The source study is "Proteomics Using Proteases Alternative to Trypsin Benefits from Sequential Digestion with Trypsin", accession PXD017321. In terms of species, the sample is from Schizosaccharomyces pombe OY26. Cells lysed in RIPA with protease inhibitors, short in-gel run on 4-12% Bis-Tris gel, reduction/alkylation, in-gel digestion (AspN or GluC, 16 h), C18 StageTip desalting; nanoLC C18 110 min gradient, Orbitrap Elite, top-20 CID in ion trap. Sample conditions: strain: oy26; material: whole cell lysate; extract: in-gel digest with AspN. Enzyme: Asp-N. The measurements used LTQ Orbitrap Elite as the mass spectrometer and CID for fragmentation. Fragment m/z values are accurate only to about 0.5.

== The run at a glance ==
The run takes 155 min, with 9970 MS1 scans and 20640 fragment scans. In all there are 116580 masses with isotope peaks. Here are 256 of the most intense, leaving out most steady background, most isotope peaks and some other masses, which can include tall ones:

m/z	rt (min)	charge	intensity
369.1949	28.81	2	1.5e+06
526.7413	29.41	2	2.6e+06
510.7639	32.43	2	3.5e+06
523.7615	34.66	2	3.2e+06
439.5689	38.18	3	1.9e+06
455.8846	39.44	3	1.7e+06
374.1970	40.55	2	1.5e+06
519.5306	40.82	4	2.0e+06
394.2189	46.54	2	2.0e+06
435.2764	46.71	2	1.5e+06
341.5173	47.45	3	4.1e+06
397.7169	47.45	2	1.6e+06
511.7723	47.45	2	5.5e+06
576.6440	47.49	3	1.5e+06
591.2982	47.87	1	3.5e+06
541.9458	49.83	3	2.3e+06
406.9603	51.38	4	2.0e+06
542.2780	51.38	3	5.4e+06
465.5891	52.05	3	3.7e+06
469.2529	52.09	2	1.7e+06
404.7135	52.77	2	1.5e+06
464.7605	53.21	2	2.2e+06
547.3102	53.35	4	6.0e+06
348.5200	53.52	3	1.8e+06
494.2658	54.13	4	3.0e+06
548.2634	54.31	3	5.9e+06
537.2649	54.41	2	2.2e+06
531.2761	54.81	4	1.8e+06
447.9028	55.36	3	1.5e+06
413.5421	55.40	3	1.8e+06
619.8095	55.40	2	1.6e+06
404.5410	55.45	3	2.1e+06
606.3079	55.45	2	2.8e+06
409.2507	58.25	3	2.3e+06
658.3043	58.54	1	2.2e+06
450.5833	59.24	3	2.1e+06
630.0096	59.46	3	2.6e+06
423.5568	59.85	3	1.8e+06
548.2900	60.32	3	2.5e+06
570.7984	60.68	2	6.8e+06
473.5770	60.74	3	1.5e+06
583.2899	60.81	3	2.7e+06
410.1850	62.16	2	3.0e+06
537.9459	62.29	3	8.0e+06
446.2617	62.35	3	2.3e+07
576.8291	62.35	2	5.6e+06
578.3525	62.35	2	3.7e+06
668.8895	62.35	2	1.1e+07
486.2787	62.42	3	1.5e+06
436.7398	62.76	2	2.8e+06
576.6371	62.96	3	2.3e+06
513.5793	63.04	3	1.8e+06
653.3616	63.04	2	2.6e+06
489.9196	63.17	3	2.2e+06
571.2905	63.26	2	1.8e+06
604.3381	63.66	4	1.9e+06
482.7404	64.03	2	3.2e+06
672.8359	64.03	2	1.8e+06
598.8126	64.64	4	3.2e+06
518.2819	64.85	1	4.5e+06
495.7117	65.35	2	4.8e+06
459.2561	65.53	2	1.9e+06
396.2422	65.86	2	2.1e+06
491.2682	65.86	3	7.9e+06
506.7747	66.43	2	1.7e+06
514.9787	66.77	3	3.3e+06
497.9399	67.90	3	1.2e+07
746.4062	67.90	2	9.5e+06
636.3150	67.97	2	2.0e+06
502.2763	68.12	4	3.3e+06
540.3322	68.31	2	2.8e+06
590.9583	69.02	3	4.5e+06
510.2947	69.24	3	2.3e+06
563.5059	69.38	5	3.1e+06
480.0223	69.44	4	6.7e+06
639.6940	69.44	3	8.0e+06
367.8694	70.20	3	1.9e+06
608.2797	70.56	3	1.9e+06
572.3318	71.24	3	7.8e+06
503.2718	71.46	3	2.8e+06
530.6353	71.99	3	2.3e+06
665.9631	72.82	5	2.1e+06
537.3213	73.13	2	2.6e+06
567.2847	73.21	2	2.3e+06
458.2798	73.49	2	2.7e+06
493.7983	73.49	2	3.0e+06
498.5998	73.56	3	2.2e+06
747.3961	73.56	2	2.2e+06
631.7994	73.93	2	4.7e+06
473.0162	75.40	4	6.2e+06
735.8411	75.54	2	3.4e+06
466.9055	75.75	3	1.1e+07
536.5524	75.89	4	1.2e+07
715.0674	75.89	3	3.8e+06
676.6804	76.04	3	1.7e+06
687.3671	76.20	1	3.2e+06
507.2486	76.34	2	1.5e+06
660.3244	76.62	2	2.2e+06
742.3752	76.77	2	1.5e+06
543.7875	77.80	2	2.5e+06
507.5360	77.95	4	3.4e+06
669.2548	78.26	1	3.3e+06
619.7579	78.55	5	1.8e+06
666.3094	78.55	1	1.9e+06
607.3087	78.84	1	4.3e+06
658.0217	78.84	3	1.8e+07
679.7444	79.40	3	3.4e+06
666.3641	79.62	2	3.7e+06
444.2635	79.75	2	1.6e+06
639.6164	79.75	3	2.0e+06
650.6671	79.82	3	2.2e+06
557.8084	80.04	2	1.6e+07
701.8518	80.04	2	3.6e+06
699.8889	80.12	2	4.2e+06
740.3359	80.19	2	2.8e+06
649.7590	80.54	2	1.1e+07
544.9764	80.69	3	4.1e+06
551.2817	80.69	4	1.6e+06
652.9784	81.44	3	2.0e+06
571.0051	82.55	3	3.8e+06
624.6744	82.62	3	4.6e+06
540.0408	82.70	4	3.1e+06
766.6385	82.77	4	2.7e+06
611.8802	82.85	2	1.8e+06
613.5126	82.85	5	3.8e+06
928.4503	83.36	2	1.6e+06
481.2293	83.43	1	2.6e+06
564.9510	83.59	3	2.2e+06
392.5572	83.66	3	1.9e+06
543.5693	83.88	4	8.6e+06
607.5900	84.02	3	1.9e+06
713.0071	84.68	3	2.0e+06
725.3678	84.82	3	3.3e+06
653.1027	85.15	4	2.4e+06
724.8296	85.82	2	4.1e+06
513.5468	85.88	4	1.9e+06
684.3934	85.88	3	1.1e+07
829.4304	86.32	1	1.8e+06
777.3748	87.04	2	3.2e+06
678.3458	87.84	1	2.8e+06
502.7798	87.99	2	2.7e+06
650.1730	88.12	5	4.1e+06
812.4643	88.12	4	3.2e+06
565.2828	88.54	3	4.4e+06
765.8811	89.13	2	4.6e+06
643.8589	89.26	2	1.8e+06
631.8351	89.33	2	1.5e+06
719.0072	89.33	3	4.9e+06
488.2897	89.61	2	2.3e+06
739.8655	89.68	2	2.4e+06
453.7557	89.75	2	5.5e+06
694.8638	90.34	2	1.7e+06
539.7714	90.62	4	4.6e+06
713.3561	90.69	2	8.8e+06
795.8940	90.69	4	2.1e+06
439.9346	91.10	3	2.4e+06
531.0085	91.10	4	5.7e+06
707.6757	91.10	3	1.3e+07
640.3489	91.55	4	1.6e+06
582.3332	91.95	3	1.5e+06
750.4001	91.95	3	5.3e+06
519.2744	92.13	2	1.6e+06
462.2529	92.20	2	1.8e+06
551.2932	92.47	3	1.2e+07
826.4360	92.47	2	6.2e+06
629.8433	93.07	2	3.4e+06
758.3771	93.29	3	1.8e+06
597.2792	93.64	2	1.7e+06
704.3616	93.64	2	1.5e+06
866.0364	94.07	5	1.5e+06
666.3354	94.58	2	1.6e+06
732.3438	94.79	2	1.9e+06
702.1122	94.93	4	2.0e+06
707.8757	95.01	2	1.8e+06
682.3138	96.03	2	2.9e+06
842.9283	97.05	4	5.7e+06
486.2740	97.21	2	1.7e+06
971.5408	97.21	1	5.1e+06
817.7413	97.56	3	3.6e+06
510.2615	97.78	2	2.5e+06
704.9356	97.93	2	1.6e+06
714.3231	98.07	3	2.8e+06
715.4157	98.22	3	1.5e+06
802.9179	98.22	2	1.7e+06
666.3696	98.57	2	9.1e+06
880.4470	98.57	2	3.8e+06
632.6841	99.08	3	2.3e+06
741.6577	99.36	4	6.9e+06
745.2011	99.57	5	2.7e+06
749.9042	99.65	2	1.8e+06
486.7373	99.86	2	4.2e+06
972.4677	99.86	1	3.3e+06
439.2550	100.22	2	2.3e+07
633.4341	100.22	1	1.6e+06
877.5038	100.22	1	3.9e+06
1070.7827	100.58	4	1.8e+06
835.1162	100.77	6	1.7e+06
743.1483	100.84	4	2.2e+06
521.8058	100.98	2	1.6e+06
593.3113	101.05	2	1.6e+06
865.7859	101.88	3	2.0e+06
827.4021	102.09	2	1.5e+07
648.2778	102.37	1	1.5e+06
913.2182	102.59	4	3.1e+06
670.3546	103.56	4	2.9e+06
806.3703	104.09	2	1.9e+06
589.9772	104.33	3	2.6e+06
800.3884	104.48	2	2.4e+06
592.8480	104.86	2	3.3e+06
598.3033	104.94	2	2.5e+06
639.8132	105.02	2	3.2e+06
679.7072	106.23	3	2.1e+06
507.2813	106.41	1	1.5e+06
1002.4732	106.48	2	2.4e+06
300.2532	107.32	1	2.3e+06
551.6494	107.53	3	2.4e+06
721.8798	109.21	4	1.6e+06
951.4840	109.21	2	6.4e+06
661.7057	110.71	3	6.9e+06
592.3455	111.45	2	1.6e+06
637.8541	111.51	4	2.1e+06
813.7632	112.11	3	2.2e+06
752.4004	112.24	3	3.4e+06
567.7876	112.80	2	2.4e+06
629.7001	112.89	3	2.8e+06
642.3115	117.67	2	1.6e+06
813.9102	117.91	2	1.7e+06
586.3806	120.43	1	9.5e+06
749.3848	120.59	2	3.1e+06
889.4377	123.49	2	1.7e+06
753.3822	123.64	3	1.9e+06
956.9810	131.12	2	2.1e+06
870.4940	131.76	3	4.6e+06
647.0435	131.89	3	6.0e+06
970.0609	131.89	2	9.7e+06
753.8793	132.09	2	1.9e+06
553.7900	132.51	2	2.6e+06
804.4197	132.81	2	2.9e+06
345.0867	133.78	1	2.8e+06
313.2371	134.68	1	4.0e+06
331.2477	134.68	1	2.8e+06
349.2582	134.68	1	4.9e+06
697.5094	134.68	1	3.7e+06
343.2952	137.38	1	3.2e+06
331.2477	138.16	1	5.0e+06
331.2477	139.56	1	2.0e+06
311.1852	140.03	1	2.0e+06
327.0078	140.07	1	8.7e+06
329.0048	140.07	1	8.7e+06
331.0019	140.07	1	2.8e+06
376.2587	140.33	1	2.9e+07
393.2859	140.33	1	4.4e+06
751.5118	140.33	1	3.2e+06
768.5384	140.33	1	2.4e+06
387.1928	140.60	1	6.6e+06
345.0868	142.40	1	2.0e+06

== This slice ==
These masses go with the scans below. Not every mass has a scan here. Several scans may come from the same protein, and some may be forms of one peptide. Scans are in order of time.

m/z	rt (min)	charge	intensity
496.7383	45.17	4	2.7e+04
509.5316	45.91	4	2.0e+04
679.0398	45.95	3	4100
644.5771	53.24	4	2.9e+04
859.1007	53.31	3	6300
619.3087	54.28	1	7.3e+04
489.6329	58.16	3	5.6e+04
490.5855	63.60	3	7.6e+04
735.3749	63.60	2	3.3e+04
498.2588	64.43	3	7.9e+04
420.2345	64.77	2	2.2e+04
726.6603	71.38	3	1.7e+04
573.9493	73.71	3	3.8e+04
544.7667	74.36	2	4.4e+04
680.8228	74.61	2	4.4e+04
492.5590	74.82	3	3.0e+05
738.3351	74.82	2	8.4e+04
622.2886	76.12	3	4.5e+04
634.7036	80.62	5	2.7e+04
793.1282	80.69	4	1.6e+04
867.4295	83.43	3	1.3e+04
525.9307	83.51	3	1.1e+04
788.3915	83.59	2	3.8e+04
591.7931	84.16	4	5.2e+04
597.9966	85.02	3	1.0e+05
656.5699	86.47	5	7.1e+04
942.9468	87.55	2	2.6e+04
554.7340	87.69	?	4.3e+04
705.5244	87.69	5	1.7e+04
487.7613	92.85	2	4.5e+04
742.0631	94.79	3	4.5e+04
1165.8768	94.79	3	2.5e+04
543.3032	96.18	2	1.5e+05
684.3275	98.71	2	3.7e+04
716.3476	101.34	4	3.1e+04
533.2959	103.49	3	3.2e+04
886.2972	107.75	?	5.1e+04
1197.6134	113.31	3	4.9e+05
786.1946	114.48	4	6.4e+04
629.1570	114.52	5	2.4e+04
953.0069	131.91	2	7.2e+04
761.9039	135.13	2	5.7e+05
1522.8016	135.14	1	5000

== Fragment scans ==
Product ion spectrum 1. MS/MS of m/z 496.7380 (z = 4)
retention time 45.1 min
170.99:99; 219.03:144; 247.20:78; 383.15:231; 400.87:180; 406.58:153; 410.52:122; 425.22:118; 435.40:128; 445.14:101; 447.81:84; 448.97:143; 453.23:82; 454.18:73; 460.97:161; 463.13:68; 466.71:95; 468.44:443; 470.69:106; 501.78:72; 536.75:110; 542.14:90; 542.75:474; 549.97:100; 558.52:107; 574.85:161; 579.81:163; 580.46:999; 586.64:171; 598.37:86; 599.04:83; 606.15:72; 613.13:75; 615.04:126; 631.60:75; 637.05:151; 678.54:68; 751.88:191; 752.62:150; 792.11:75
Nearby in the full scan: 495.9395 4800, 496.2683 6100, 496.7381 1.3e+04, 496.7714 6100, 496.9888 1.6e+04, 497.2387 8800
ID: DMILRC(+57.02)C(+57.02)KSNSHVVAGH
Match confidence: 0.99
From: Cystathionine beta-lyase (str3, O94350)
Identified fragments:
ion	m/z
y15+++	580.46
y14+++	542.75
y4	383.15
b12++	751.88
a2	219.03
y11++	598.37
b2	247.20
b12+++	501.78
y12++	678.54

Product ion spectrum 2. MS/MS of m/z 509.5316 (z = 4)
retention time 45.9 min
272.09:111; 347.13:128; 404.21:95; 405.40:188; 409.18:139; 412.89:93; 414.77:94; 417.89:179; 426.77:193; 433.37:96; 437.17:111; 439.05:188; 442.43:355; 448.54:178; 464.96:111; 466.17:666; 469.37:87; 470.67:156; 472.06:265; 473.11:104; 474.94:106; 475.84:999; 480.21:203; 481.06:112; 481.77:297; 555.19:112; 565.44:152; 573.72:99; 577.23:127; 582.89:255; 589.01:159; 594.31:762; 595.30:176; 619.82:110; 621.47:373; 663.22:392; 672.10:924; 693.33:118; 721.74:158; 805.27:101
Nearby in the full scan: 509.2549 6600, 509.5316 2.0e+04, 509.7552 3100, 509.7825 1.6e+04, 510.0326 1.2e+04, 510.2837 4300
ID: DVRNKQKTSALTVNAHPGV
Match confidence: 0.90
From: Ribosome assembly protein rrb1 (rrb1, Q9P783)
Identified fragments:
ion	m/z
b12++	672.10
y6	594.31
b11++	621.47
y5	480.21
b13++	721.74
y4	409.18
y6-NH3	577.23
y7	693.33
y3	272.09

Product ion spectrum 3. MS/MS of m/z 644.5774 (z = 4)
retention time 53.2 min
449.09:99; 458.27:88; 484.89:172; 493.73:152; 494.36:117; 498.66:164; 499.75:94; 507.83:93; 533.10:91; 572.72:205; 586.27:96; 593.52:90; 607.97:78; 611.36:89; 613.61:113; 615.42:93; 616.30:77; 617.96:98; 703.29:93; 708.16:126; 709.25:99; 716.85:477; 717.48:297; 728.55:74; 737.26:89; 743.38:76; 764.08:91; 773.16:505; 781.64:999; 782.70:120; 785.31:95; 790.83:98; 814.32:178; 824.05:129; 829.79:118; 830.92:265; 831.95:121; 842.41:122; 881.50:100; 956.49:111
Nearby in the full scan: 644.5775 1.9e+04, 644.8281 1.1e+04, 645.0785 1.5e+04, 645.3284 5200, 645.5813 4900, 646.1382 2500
ID: (+42.01)-SKRAAEETVEFNSKNGPGQRGTVA
Match confidence: 0.99
From: Ribosome assembly protein rrb1 (rrb1, Q9P783)
Identified fragments:
ion	m/z
y15++	781.64
y14++	716.85
y16++	830.92
b7	814.32
y9	842.41
y10	956.49
y17++	881.50
y12++	586.27
y8	785.31
b9++	507.83
b8++	458.27

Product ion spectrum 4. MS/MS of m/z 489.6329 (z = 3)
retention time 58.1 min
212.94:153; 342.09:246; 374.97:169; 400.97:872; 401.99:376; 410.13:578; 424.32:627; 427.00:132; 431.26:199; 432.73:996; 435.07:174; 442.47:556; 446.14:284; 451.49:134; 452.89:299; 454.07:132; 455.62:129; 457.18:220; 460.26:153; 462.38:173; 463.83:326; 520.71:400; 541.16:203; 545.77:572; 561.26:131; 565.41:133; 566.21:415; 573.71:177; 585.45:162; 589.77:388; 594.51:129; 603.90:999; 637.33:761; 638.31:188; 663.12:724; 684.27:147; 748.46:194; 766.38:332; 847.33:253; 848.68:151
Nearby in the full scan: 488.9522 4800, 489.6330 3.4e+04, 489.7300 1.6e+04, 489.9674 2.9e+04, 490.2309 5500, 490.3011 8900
ID: unknown

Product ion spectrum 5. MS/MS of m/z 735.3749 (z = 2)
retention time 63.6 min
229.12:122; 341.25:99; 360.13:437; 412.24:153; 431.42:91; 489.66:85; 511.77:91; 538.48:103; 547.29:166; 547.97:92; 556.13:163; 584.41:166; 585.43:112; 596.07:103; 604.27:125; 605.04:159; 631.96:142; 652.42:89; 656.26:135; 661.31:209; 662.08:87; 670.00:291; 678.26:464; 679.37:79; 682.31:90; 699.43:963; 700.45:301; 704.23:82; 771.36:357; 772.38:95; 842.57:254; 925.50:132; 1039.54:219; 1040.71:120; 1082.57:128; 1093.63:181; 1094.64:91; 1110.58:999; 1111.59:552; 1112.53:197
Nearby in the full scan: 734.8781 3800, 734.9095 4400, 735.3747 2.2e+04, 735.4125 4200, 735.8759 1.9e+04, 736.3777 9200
ID: DLARKDPENAPML
Match confidence: 0.99
From: Actin-related protein 2/3 complex subunit 2 (arc2, O14241)
Identified fragments:
ion	m/z
b10	1110.58
b6	699.43
b10 13C	1111.59
y12++	678.26
y3	360.13
y7	771.36
b6 13C	700.45
b12++	670.00
b9	1039.54
b10-NH3	1093.63
b5	584.41
b8	925.50
a10	1082.57
b2	229.12
b9 13C	1040.71
y7 13C	772.38
b10-NH3 13C	1094.64
b6-NH3	682.31

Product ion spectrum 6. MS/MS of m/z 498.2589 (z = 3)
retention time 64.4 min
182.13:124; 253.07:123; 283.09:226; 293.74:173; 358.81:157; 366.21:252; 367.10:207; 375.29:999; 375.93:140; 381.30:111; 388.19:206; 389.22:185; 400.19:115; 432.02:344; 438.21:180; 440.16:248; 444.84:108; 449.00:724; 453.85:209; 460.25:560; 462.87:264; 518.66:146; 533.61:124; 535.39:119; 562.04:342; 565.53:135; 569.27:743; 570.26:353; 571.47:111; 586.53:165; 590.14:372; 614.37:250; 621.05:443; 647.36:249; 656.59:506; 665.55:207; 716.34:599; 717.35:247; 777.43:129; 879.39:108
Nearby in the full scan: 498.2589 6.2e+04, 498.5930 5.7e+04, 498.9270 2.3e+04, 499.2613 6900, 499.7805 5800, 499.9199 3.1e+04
ID: DRKTIYFGMKAY
Match confidence: 0.99
From: Uncharacterized protein C922.04 (SPAC922.04, Q9URX2)
Identified fragments:
ion	m/z
y5	569.27
y6	716.34
y11+++	460.25
b11++	656.59
b10++	621.05
y5 13C	570.26
b7++	462.87
b5	614.37
b11-H2O++	647.36
y7++	440.16
y6 13C	717.35
b7-H2O++	453.85
b11+++	438.21
y6++	358.81
b6	777.43
y1	182.13
y2	253.07
b3	400.19
y3	381.30
y7	879.39

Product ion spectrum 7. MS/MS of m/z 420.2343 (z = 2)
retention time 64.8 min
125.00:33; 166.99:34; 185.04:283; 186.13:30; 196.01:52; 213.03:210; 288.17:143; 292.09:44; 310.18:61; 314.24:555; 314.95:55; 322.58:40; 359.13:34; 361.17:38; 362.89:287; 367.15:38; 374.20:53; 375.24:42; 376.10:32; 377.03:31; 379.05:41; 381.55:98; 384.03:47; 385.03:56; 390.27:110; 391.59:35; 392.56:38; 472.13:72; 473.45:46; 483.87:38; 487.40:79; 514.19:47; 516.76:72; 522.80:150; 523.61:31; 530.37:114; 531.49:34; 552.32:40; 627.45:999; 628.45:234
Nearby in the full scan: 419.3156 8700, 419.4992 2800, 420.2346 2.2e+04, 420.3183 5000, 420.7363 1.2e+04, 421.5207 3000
ID: DPPLEIR
Match confidence: 0.85
From: Actin-related protein 2/3 complex subunit 2 (arc2, O14241)
Identified fragments:
ion	m/z
y5	627.45
y5++	314.24
y6++	362.89
a2	185.04
y5 13C	628.45
b2	213.03
y2	288.17
y4	530.37
b3	310.18
b3-H2O	292.09
b5	552.32
y4 13C	531.49

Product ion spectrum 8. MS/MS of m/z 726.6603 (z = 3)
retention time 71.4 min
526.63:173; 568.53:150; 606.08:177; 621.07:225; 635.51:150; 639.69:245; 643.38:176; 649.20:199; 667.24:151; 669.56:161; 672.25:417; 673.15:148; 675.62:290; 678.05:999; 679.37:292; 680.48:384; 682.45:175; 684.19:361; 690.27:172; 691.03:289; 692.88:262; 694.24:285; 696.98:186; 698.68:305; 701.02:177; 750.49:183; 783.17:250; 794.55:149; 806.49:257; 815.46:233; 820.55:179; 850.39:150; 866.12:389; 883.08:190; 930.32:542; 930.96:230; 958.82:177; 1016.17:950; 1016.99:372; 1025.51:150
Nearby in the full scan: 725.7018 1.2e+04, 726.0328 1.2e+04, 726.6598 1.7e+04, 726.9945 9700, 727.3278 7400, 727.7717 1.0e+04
ID: PSDC(+57.02)KYSVDTELVHVEGNE
Match confidence: 0.99
From: Cystathionine beta-lyase (str3, O94350)
Identified fragments:
ion	m/z
b18+++	678.05
b18++	1016.17
b16++	930.32
b15++	866.12
y6	684.19
b12++	698.68
y7	783.17
b9++	526.63
y6-NH3	667.24
y9	1025.51

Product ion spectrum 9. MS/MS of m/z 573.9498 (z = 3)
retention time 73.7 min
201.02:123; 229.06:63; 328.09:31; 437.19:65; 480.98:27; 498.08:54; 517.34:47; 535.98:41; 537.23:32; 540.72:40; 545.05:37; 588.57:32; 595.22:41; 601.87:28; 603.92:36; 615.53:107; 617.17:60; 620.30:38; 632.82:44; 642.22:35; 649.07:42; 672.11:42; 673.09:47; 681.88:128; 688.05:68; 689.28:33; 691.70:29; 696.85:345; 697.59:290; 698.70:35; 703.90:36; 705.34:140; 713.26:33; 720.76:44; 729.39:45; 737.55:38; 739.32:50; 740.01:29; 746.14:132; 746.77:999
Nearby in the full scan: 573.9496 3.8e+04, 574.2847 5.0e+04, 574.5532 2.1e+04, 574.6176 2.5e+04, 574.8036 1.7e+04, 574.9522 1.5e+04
ID: DIVYESATKYLSGHH
Match confidence: 0.90
From: Cystathionine beta-lyase (str3, O94350)
Identified fragments:
ion	m/z
y13++	746.77
y12++	696.85
b13-H2O++	705.34
a2	201.02
y11++	615.53
y4	437.19
b2	229.06
b5	620.30
y6	713.26
b3	328.09

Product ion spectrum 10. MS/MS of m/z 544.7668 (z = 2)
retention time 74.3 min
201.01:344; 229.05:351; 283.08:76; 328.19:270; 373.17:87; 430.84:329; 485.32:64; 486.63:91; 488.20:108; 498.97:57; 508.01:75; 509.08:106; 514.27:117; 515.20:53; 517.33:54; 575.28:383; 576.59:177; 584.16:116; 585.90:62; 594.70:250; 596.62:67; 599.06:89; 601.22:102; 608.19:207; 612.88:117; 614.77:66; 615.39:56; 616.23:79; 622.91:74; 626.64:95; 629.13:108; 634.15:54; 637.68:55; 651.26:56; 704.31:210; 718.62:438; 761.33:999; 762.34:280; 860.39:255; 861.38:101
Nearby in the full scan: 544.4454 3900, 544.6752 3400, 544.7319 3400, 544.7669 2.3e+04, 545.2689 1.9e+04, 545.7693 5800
ID: DLVWSDPEK
Match confidence: 0.99
From: Serine/threonine-protein phosphatase PP1-2 (sds21, P23880)
Identified fragments:
ion	m/z
y6	761.33
y5	575.28
b2	229.05
a2	201.01
y7++	430.84
y6 13C	762.34
b3	328.19
y7	860.39
b4	514.27
y4	488.20
b5	601.22
y7 13C	861.38
y3	373.17
b4 13C	515.20

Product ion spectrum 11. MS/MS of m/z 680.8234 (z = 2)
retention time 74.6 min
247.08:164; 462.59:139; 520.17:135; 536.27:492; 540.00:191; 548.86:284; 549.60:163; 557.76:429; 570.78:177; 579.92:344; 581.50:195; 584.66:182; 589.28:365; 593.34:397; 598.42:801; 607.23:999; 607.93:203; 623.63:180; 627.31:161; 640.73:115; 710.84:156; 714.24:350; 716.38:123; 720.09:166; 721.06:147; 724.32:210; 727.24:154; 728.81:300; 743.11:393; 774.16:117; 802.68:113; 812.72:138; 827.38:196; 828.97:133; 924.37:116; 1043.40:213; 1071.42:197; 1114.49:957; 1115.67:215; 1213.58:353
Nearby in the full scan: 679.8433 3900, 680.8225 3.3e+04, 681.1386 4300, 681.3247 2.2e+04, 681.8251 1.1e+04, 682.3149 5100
ID: DSSPFLSHTAAVE
Match confidence: 0.99
From: Ribosome assembly protein rrb1 (rrb1, Q9P783)
Identified fragments:
ion	m/z
b12++	607.23
b11	1114.49
y10++	536.27
b11++	557.76
b12	1213.58
y7	714.24
y11++	579.92
b11 13C	1115.67
b10	1043.40
y10	1071.42
y8	827.38
y11-H2O++	570.78
y2	247.08
y6	627.31

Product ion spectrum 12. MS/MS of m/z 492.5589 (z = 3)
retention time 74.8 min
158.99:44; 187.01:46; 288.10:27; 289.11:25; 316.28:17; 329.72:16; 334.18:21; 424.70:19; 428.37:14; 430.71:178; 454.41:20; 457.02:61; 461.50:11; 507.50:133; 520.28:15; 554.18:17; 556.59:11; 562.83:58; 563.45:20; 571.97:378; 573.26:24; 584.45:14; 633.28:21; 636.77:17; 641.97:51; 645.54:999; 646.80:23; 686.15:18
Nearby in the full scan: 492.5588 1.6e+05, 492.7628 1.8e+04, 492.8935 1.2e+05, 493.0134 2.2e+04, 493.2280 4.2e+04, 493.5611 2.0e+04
ID: DAFETGSWKFKC(+57.02)
Match confidence: 0.99
From: Uncharacterized protein C922.04 (SPAC922.04, Q9URX2)
Identified fragments:
ion	m/z
y10++	645.54
y9++	571.97
y10+++	430.71
y8++	507.50
y7++	457.02
y9-H2O++	562.83
b2	187.01
b3	334.18

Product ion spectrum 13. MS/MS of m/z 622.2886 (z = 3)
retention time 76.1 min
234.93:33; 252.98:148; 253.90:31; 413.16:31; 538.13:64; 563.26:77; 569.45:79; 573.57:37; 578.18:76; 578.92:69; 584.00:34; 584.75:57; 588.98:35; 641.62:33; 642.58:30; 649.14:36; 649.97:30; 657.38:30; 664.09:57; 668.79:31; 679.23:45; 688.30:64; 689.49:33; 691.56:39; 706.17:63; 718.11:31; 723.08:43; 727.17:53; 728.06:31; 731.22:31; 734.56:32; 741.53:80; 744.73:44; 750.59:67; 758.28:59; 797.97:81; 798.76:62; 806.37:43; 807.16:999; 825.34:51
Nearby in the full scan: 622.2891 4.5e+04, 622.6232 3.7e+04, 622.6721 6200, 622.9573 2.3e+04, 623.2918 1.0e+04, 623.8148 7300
ID: DHPAFTNWAHAYQGHL
Match confidence: 0.99
From: Probable RNA exonuclease C9B6.11c (SPBC9B6.11c, Q9Y7M8)
Identified fragments:
ion	m/z
y14++	807.16
b2	252.98
y14-H2O++	797.97
y6	688.30
y13++	758.28
y7	825.34
y6 13C	689.49

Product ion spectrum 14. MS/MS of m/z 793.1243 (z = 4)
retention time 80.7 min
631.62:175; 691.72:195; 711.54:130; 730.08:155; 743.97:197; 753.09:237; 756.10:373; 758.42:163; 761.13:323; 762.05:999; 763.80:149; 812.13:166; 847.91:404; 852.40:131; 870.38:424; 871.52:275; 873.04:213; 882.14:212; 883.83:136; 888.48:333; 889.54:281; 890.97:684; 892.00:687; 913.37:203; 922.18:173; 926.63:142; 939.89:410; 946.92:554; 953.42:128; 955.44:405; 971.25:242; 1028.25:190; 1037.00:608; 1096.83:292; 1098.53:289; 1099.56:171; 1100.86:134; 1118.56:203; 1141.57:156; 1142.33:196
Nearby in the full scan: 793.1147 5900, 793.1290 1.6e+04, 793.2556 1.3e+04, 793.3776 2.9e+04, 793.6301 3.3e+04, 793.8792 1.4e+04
ID: DQYHASSVPIYQSATFKQPC(+57.02)LEHMGKF
Match confidence: 0.90
From: Cystathionine beta-lyase (str3, O94350)
Identified fragments:
ion	m/z
y15++	890.97
b8-H2O or y23-H2O+++	870.38
y16++	955.44
y14++	847.91
b8	888.48
b10	1098.53
y9	1118.56
b10 13C	1099.56
y13++	812.13
y19++	1141.57

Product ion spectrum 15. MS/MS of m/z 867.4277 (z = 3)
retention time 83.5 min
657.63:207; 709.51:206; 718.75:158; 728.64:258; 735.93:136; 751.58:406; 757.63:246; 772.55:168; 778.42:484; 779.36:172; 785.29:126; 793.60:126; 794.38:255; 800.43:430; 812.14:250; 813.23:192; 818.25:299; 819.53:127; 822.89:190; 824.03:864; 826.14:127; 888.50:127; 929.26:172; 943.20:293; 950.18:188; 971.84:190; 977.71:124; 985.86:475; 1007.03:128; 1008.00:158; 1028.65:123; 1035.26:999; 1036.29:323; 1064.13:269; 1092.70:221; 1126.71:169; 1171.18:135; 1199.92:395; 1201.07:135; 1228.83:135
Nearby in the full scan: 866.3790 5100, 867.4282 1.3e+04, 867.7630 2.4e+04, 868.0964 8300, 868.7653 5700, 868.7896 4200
ID: DSLGEERRAWPHQMYLVGGSQAL
Match confidence: 0.90
From: Ribosome assembly protein rrb1 (rrb1, Q9P783)
Identified fragments:
ion	m/z
b17++	1035.26
b22+++	824.03
y17++ or b16++	985.86
y21+++ or b21+++	800.43
y21++ or b21++	1199.92
b19+++	728.64
b20+++	757.63
y17+++ or b16+++	657.63
b15++	929.26
b20-H2O++	1126.71

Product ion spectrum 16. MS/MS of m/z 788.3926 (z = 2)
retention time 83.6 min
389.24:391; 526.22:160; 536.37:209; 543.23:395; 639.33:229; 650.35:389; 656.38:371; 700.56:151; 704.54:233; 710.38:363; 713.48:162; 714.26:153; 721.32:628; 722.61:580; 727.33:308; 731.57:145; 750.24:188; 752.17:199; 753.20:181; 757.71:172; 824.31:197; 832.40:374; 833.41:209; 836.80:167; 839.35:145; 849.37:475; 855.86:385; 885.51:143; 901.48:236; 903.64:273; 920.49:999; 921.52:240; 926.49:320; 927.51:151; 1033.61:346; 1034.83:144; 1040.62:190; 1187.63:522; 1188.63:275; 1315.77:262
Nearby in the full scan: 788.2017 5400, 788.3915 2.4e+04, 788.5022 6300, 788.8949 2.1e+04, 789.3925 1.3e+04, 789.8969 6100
ID: DLENALAQANFKQN
Match confidence: 0.99
From: Cystathionine beta-lyase (str3, O94350)
Identified fragments:
ion	m/z
y8	920.49
y6	721.32
b13++	722.61
b11	1187.63
y7	849.37
b5	543.23
y3	389.24
y5	650.35
y7-NH3	832.40
b6	656.38
b7-NH3	710.38
y9	1033.61
b9	926.49
b7	727.33
b11 13C	1188.63
b12	1315.77
y8 13C	921.52
b6-NH3	639.33
y4	536.37
y7-NH3 13C	833.41
b10	1040.62
b5-NH3	526.22
b9 13C	927.51

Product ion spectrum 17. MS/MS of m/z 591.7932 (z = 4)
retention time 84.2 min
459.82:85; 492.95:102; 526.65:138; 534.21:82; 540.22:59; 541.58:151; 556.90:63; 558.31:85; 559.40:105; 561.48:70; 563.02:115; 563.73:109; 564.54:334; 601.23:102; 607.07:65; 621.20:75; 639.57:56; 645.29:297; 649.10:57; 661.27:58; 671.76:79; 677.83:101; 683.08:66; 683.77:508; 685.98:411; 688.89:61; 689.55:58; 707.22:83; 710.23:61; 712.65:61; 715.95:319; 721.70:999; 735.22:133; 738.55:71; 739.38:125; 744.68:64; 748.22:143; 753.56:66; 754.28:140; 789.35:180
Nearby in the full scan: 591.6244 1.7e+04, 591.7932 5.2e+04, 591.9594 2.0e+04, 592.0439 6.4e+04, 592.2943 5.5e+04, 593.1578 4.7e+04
ID: DSNDNELTVMKLSQLYKTQH
Match confidence: 0.99
From: Ribosome assembly protein rrb1 (rrb1, Q9P783)
Identified fragments:
ion	m/z
y18+++	721.70
y17+++	683.77
y16+++	645.29
y6	789.35
y9++	559.40
y12+++	492.95
y12++	738.55

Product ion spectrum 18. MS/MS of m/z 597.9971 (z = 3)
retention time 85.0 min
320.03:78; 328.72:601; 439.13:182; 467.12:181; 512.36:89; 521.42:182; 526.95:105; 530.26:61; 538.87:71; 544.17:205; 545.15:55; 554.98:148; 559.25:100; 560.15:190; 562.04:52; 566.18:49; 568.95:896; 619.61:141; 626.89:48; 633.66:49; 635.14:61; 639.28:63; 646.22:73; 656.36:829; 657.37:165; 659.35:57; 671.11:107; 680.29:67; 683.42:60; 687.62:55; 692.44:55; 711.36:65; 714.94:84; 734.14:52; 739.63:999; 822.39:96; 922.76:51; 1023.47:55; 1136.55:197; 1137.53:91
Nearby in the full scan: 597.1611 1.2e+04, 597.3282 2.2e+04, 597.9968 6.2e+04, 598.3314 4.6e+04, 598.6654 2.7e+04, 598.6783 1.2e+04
ID: DAQPSKIPWLPGGKINA
Match confidence: 0.90
From: Ribosome assembly protein rrb1 (rrb1, Q9P783)
Identified fragments:
ion	m/z
y14++	739.63
b10++	568.95
y7	656.36
y7++	328.72
b10	1136.55
y7 13C	657.37
y10++	526.95
y6	559.25
b10 13C	1137.53
b9++	512.36
y7-NH3	639.28
b9	1023.47

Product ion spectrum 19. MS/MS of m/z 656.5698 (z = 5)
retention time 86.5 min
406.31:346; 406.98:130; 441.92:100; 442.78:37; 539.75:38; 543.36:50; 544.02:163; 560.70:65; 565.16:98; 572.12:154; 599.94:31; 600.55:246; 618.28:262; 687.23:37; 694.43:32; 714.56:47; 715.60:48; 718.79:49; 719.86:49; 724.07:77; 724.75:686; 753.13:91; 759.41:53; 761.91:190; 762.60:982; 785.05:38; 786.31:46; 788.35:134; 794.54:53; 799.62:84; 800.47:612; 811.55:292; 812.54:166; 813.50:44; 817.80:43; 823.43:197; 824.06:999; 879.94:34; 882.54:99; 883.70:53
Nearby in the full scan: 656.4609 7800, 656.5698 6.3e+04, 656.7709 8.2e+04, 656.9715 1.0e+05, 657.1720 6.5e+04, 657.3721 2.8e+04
ID: unassigned

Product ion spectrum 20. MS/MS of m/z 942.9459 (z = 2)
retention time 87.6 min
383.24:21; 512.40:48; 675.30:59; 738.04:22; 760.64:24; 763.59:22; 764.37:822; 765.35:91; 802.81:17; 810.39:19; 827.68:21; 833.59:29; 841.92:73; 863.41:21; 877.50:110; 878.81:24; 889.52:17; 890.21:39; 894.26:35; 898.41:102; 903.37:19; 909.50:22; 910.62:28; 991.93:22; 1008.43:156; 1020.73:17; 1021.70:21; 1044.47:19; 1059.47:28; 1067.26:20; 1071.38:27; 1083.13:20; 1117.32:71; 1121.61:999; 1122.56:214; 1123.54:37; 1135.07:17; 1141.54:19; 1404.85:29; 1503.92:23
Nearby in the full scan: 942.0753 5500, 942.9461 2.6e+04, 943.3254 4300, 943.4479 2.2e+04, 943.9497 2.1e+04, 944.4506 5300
ID: DIHPTESEVIPGEVEYA
Match confidence: 0.90
From: Uncharacterized amino-acid permease P7G5.06 (SPAP7G5.06, Q9P768)
Identified fragments:
ion	m/z
b10	1121.61
y7	764.37
b10 13C	1122.56
b9	1008.43
y8	877.50
b16++	898.41
y7 13C	765.35
b6-H2O	675.30
b14	1503.92
b8	909.50

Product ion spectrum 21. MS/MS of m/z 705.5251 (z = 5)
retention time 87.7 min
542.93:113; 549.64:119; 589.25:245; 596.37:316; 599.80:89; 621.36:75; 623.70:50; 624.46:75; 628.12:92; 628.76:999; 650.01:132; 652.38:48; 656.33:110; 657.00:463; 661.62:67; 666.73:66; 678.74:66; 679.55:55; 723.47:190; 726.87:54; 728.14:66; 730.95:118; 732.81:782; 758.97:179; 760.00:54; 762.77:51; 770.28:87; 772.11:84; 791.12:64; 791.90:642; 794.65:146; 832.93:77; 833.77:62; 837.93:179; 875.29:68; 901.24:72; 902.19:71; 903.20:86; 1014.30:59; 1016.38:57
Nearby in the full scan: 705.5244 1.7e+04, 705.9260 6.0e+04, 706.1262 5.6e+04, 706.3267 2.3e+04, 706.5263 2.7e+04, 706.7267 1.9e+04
ID: unassigned

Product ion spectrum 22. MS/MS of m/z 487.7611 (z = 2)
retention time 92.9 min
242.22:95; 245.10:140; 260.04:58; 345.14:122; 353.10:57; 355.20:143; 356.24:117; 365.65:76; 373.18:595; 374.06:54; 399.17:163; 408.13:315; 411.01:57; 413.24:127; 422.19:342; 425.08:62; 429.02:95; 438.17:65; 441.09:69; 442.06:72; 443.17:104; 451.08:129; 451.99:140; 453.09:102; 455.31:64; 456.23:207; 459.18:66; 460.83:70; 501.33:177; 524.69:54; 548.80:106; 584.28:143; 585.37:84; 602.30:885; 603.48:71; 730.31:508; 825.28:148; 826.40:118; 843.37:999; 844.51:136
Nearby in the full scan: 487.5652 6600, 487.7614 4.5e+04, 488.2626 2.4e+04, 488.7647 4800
ID: DSGLTQQIL
Match confidence: 0.99
From: 13 kDa ribonucleoprotein-associated protein (snu13, O74690)
Identified fragments:
ion	m/z
b8	843.37
y5	602.30
y3 or b4	373.18
b7	730.31
b5-H2O	456.23
y4	501.33
b8-H2O	825.28
y3-H2O or b4-H2O	355.20
y5-H2O or b6-H2O	584.28
y2	245.10
b8 13C	844.51
a4	345.14
y5 13C	603.48
b3	260.04

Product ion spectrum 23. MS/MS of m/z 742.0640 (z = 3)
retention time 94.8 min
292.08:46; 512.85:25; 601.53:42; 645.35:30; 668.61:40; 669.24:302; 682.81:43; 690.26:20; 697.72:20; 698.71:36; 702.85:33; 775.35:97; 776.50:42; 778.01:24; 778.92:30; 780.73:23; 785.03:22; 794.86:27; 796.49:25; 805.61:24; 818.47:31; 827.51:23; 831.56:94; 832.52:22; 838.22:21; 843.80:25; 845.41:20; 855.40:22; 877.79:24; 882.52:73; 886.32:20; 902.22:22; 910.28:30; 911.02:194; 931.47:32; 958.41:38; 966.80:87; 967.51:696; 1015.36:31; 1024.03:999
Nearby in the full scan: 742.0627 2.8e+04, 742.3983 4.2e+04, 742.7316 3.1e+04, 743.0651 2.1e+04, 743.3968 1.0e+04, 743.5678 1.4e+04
ID: DQIQRIIRPTDIPDTGLLC(+57.02)
Match confidence: 0.90
From: Serine/threonine-protein phosphatase PP1-2 (sds21, P23880)
Identified fragments:
ion	m/z
b18++	1024.03
b17++	967.51
b11++	669.24
y7	775.35
b14++	831.56
y2	292.08
y7 13C	776.50

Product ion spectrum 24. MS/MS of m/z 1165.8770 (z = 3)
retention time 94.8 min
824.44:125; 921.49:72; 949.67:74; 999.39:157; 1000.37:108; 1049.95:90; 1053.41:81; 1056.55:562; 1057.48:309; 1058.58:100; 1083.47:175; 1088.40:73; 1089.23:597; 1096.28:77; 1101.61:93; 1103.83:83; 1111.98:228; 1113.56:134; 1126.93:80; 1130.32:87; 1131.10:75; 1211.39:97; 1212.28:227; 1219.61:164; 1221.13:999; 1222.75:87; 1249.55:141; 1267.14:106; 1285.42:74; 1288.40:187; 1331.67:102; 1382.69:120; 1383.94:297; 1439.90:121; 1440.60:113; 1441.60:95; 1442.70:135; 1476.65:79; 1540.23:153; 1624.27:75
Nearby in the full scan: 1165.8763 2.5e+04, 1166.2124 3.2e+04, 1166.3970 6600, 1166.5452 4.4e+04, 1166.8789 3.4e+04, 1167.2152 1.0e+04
ID: DDVNC(+57.02)KGSTSYTISFNKC(+57.02)QAYPNINSINALT
Match confidence: 0.60
From: Uncharacterized protein C922.04 (SPAC922.04, Q9URX2), if the peptide is right
Identified fragments:
ion	m/z
y29+++	1089.23
y10	1056.55
y10 13C	1057.48
y11	1219.61
b25++	1439.90
y25++ or b24++	1382.69
b19++	1103.83
y29-H2O++	1624.27

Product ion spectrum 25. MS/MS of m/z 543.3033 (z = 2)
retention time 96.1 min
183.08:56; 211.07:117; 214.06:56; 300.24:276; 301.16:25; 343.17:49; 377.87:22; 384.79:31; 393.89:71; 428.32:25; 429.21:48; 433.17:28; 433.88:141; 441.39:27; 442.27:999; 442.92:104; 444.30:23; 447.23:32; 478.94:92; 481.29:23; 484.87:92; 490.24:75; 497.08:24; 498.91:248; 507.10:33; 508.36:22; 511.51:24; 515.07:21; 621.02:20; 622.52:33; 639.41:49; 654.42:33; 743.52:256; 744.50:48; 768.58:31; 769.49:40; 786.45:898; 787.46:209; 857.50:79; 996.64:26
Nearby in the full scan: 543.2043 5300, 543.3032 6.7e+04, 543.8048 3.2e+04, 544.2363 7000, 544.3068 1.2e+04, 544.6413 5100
ID: (+42.01)-SVNPKAFPLA
Match confidence: 0.99
From: 13 kDa ribonucleoprotein-associated protein (snu13, O74690)
Identified fragments:
ion	m/z
b8++	442.27
b7	786.45
y3	300.24
y7	743.52
b9++	498.91
b7 13C	787.46
b2-H2O	211.07
y9++	478.94
y8	857.50
b6	639.41
b3	343.17
y7 13C	744.50
b7-NH3	769.49
y4	447.23
b9	996.64

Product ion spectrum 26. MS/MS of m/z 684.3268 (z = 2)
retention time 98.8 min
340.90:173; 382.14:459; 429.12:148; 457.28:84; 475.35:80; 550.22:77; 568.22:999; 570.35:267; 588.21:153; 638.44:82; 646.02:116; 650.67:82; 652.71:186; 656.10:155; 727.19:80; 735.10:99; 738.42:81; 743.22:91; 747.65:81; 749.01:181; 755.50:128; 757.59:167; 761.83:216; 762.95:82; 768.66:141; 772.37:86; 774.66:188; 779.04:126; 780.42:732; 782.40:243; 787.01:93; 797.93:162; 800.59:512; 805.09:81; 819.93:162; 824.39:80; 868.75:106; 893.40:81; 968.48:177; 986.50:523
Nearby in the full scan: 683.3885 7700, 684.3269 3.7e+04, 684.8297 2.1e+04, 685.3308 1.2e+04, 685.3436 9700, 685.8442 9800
ID: DEETIVLWPEH
Match confidence: 0.99
From: Actin-related protein 2/3 complex subunit 2 (arc2, O14241)
Identified fragments:
ion	m/z
y4	568.22
y6	780.42
b8	986.50
b7	800.59
y3	382.14
b7-H2O	782.40
b8-H2O	968.48
b5	588.21
a7	772.37
y7	893.40
b4	475.35
y4-H2O	550.22

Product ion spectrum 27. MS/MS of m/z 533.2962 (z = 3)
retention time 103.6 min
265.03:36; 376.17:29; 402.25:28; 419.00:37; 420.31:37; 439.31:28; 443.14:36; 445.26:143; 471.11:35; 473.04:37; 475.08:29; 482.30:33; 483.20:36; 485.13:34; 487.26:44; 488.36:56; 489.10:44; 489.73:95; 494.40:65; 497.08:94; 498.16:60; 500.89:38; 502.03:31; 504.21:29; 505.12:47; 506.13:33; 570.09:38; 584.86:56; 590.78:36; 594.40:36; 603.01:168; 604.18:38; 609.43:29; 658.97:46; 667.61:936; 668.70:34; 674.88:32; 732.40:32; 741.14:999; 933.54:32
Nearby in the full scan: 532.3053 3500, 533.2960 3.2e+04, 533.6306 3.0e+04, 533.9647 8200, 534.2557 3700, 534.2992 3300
ID: DRIFGKVFLQEFV
Match confidence: 0.90
From: Actin-related protein 2/3 complex subunit 2 (arc2, O14241)
Identified fragments:
ion	m/z
b12++	741.14
b11++	667.61
b10++	603.01
b11+++	445.26
y2	265.03
b8++	482.30
y3-H2O	376.17

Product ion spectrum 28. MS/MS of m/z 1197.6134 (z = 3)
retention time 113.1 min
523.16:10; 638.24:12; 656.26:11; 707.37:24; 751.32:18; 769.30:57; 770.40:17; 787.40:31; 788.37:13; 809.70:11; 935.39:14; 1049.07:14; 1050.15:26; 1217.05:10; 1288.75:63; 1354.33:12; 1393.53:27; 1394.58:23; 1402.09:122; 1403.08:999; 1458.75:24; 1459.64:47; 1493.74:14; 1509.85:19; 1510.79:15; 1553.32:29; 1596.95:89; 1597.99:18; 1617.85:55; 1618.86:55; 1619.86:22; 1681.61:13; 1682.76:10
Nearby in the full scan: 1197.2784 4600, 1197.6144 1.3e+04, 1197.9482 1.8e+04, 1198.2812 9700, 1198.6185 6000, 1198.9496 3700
ID: DEKLVADPSVYEM(+15.99)LHNIQVKWPFLSFDILQ
Match confidence: 0.60
From: Ribosome assembly protein rrb1 (rrb1, Q9P783), if the peptide is right
Identified fragments:
ion	m/z
y23-H2O++ or y23-NH3++	1402.09
y26++	1553.32
y11	1393.53
y11 13C	1394.58

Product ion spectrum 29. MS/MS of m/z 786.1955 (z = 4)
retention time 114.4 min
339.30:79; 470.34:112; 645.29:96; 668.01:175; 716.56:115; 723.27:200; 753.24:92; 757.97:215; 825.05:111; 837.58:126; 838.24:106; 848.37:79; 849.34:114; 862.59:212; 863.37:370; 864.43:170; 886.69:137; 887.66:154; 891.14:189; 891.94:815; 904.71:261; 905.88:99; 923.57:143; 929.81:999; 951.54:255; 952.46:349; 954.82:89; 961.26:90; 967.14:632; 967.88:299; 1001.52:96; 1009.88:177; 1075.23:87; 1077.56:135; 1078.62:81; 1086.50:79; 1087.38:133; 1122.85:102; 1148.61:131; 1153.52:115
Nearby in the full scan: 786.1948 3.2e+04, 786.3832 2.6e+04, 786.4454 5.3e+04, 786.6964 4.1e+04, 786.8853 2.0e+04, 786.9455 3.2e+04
ID: DKLLSLTKAGNVEVEPIWATIFAKALEGK
Match confidence: 0.99
From: Large ribosomal subunit protein P1C (rpp103, Q9UU78)
Identified fragments:
ion	m/z
y25+++	891.94
y27+++	967.14
y8	863.37
b9-H2O	952.46
b17++	904.71
y17++	951.54
y24+++	862.59
y28+++	1009.88
y12++ or y18+++	668.01
y8 13C	864.43
y10	1077.56
y11	1148.61
y15++	837.58
y7	716.56
b4	470.34
y23+++	825.05
y6	645.29
y18++	1001.52
y10 13C	1078.62
b16++	848.37
b3-H2O	339.30
y20++	1086.50

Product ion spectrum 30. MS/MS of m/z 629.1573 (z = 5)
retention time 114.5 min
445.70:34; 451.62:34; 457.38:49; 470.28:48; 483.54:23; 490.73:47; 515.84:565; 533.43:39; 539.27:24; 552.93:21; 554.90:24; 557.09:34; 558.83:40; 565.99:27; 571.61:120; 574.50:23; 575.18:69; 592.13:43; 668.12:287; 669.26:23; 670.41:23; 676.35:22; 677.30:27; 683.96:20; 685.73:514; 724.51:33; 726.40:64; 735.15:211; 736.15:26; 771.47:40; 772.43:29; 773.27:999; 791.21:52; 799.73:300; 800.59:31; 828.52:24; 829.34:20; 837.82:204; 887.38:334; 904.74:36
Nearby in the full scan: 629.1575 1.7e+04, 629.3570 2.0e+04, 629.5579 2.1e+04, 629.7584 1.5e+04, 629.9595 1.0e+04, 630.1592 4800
ID: DKLLSLTKAGNVEVEPIWATIFAKALEGK
Match confidence: 0.90
From: Large ribosomal subunit protein P1C (rpp103, Q9UU78)
Identified fragments:
ion	m/z
y14++	773.27
y14+++	515.84
b13++	685.73
y16++	887.38
b15++	799.73
y12++ or y18+++	668.12
b14++	735.15
y15++	837.82
b11++	571.61
b4	470.28
b7	771.47

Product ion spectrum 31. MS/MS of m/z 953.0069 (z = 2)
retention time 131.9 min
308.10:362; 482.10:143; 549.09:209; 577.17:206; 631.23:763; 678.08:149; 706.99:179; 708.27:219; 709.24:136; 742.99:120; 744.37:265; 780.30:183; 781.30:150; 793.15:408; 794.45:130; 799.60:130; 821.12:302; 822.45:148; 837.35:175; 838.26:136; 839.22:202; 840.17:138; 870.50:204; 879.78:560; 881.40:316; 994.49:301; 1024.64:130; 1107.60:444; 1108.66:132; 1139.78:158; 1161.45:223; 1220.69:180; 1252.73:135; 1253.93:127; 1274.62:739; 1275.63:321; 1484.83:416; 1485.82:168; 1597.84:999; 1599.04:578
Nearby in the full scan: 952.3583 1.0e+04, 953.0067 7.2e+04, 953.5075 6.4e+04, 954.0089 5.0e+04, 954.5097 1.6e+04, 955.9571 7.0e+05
ID: DTEPIEILLHLPLLC(+57.02)E
Match confidence: 0.99
From: 13 kDa ribonucleoprotein-associated protein (snu13, O74690)
Identified fragments:
ion	m/z
b14	1597.84
y5	631.23
b11	1274.62
b15++	879.78
y9	1107.60
b13	1484.83
y2	308.10
b11 13C	1275.63
y7	881.40
y8	994.49
y6	744.37
b10	1161.45
b7-H2O	780.30
y10	1220.69
b13 13C	1485.82
y9 13C	1108.66
b14++	799.60
b9	1024.64
b13++	742.99

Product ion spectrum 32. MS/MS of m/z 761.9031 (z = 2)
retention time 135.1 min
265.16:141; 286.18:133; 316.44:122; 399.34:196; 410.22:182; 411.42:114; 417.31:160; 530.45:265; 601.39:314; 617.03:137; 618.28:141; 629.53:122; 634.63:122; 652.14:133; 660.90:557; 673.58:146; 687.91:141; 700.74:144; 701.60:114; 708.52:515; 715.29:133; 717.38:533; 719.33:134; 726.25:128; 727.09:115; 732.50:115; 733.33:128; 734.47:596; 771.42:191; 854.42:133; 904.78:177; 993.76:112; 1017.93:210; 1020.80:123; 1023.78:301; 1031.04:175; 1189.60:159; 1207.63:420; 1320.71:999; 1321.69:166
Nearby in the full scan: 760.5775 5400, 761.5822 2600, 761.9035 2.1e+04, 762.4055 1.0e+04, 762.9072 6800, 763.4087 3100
ID: (+42.01)-SASELATSYAALILA
Match confidence: 0.99
From: Large ribosomal subunit protein P1C (rpp103, Q9UU78)
Identified fragments:
ion	m/z
b13	1320.71
y7	734.47
b12	1207.63
b6	601.39
b10	1023.78
b5	530.45
b4-H2O	399.34
b8-H2O	771.42
b13 13C	1321.69
b4	417.31
b12-H2O	1189.60
y3	316.44
y10	993.76

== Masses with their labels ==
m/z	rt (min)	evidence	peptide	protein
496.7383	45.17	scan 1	DMILRC(+57.02)C(+57.02)KSNSHVVAGH	str3
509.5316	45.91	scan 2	DVRNKQKTSALTVNAHPGV	rrb1
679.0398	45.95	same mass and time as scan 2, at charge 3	DVRNKQKTSALTVNAHPGV	rrb1
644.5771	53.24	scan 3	(+42.01)-SKRAAEETVEFNSKNGPGQRGTVA	rrb1
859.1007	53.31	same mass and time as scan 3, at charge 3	(+42.01)-SKRAAEETVEFNSKNGPGQRGTVA	rrb1
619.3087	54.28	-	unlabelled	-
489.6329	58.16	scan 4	unlabelled	-
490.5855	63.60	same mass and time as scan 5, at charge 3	DLARKDPENAPML	arc2
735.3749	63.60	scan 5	DLARKDPENAPML	arc2
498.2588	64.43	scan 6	DRKTIYFGMKAY	SPAC922.04
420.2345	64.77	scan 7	DPPLEIR	arc2
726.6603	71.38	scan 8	PSDC(+57.02)KYSVDTELVHVEGNE	str3
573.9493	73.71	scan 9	DIVYESATKYLSGHH	str3
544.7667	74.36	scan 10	DLVWSDPEK	sds21
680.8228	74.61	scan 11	DSSPFLSHTAAVE	rrb1
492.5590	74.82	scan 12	DAFETGSWKFKC(+57.02)	SPAC922.04
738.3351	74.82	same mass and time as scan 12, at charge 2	DAFETGSWKFKC(+57.02)	SPAC922.04
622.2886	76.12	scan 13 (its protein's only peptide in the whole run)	DHPAFTNWAHAYQGHL	SPBC9B6.11c (rests on one peptide)
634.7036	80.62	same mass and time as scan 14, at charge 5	DQYHASSVPIYQSATFKQPC(+57.02)LEHMGKF	str3
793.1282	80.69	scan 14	DQYHASSVPIYQSATFKQPC(+57.02)LEHMGKF	str3
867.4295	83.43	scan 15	DSLGEERRAWPHQMYLVGGSQAL	rrb1
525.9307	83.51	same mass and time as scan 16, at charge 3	DLENALAQANFKQN	str3
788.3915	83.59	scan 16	DLENALAQANFKQN	str3
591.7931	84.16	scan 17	DSNDNELTVMKLSQLYKTQH	rrb1
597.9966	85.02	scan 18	DAQPSKIPWLPGGKINA	rrb1
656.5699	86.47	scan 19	unlabelled	-
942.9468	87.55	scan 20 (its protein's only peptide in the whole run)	DIHPTESEVIPGEVEYA	SPAP7G5.06 (rests on one peptide)
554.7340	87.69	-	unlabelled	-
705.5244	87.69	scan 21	unlabelled	-
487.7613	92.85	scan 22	DSGLTQQIL	snu13
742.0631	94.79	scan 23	DQIQRIIRPTDIPDTGLLC(+57.02)	sds21
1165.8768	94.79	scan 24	DDVNC(+57.02)KGSTSYTISFNKC(+57.02)QAYPNINSINALT (uncertain)	SPAC922.04, if the peptide is right
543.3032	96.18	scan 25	(+42.01)-SVNPKAFPLA	snu13
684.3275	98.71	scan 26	DEETIVLWPEH	arc2
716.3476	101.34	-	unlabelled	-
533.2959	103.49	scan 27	DRIFGKVFLQEFV	arc2
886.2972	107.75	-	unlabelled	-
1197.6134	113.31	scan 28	DEKLVADPSVYEM(+15.99)LHNIQVKWPFLSFDILQ (uncertain)	rrb1, if the peptide is right
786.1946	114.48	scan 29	DKLLSLTKAGNVEVEPIWATIFAKALEGK	rpp103
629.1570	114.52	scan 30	DKLLSLTKAGNVEVEPIWATIFAKALEGK	rpp103
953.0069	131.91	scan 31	DTEPIEILLHLPLLC(+57.02)E	snu13
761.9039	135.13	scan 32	(+42.01)-SASELATSYAALILA	rpp103
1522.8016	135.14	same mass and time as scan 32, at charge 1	(+42.01)-SASELATSYAALILA	rpp103

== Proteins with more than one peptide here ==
- Scans 1, 8, 9, 14 and 16: 5 peptides of Cystathionine beta-lyase (str3, O94350). These scans cover residues 2-47, 84-100, 194-208 and 377-390 of its 390 residues.
- Scans 2, 3, 11, 15, 17 and 18: 6 peptides of Ribosome assembly protein rrb1 (rrb1, Q9P783). These scans cover residues 2-25, 67-83, 114-156, 283-295 and 320-338 of its 480 residues. Scan 28 may belong here too.
- Scans 5, 7, 26 and 27: 4 peptides of Actin-related protein 2/3 complex subunit 2 (arc2, O14241). These scans cover residues 135-147, 163-173, 189-201 and 221-227 of its 317 residues.
- Scans 6 and 12: 2 peptides of Uncharacterized protein C922.04 (SPAC922.04, Q9URX2). These scans cover residues 30-41 and 106-117 of its 117 residues. Scan 24 may belong here too.
- Scans 10 and 23: 2 peptides of Serine/threonine-protein phosphatase PP1-2 (sds21, P23880). These scans cover residues 180-207 of its 322 residues.
- Scans 22, 25 and 31: 3 peptides of 13 kDa ribonucleoprotein-associated protein (snu13, O74690). These scans cover residues 2-20 and 56-71 of its 125 residues.
- Scans 29, 30 and 32: 2 peptides of Large ribosomal subunit protein P1C (rpp103, Q9UU78). These scans cover residues 2-16 and 25-53 of its 109 residues.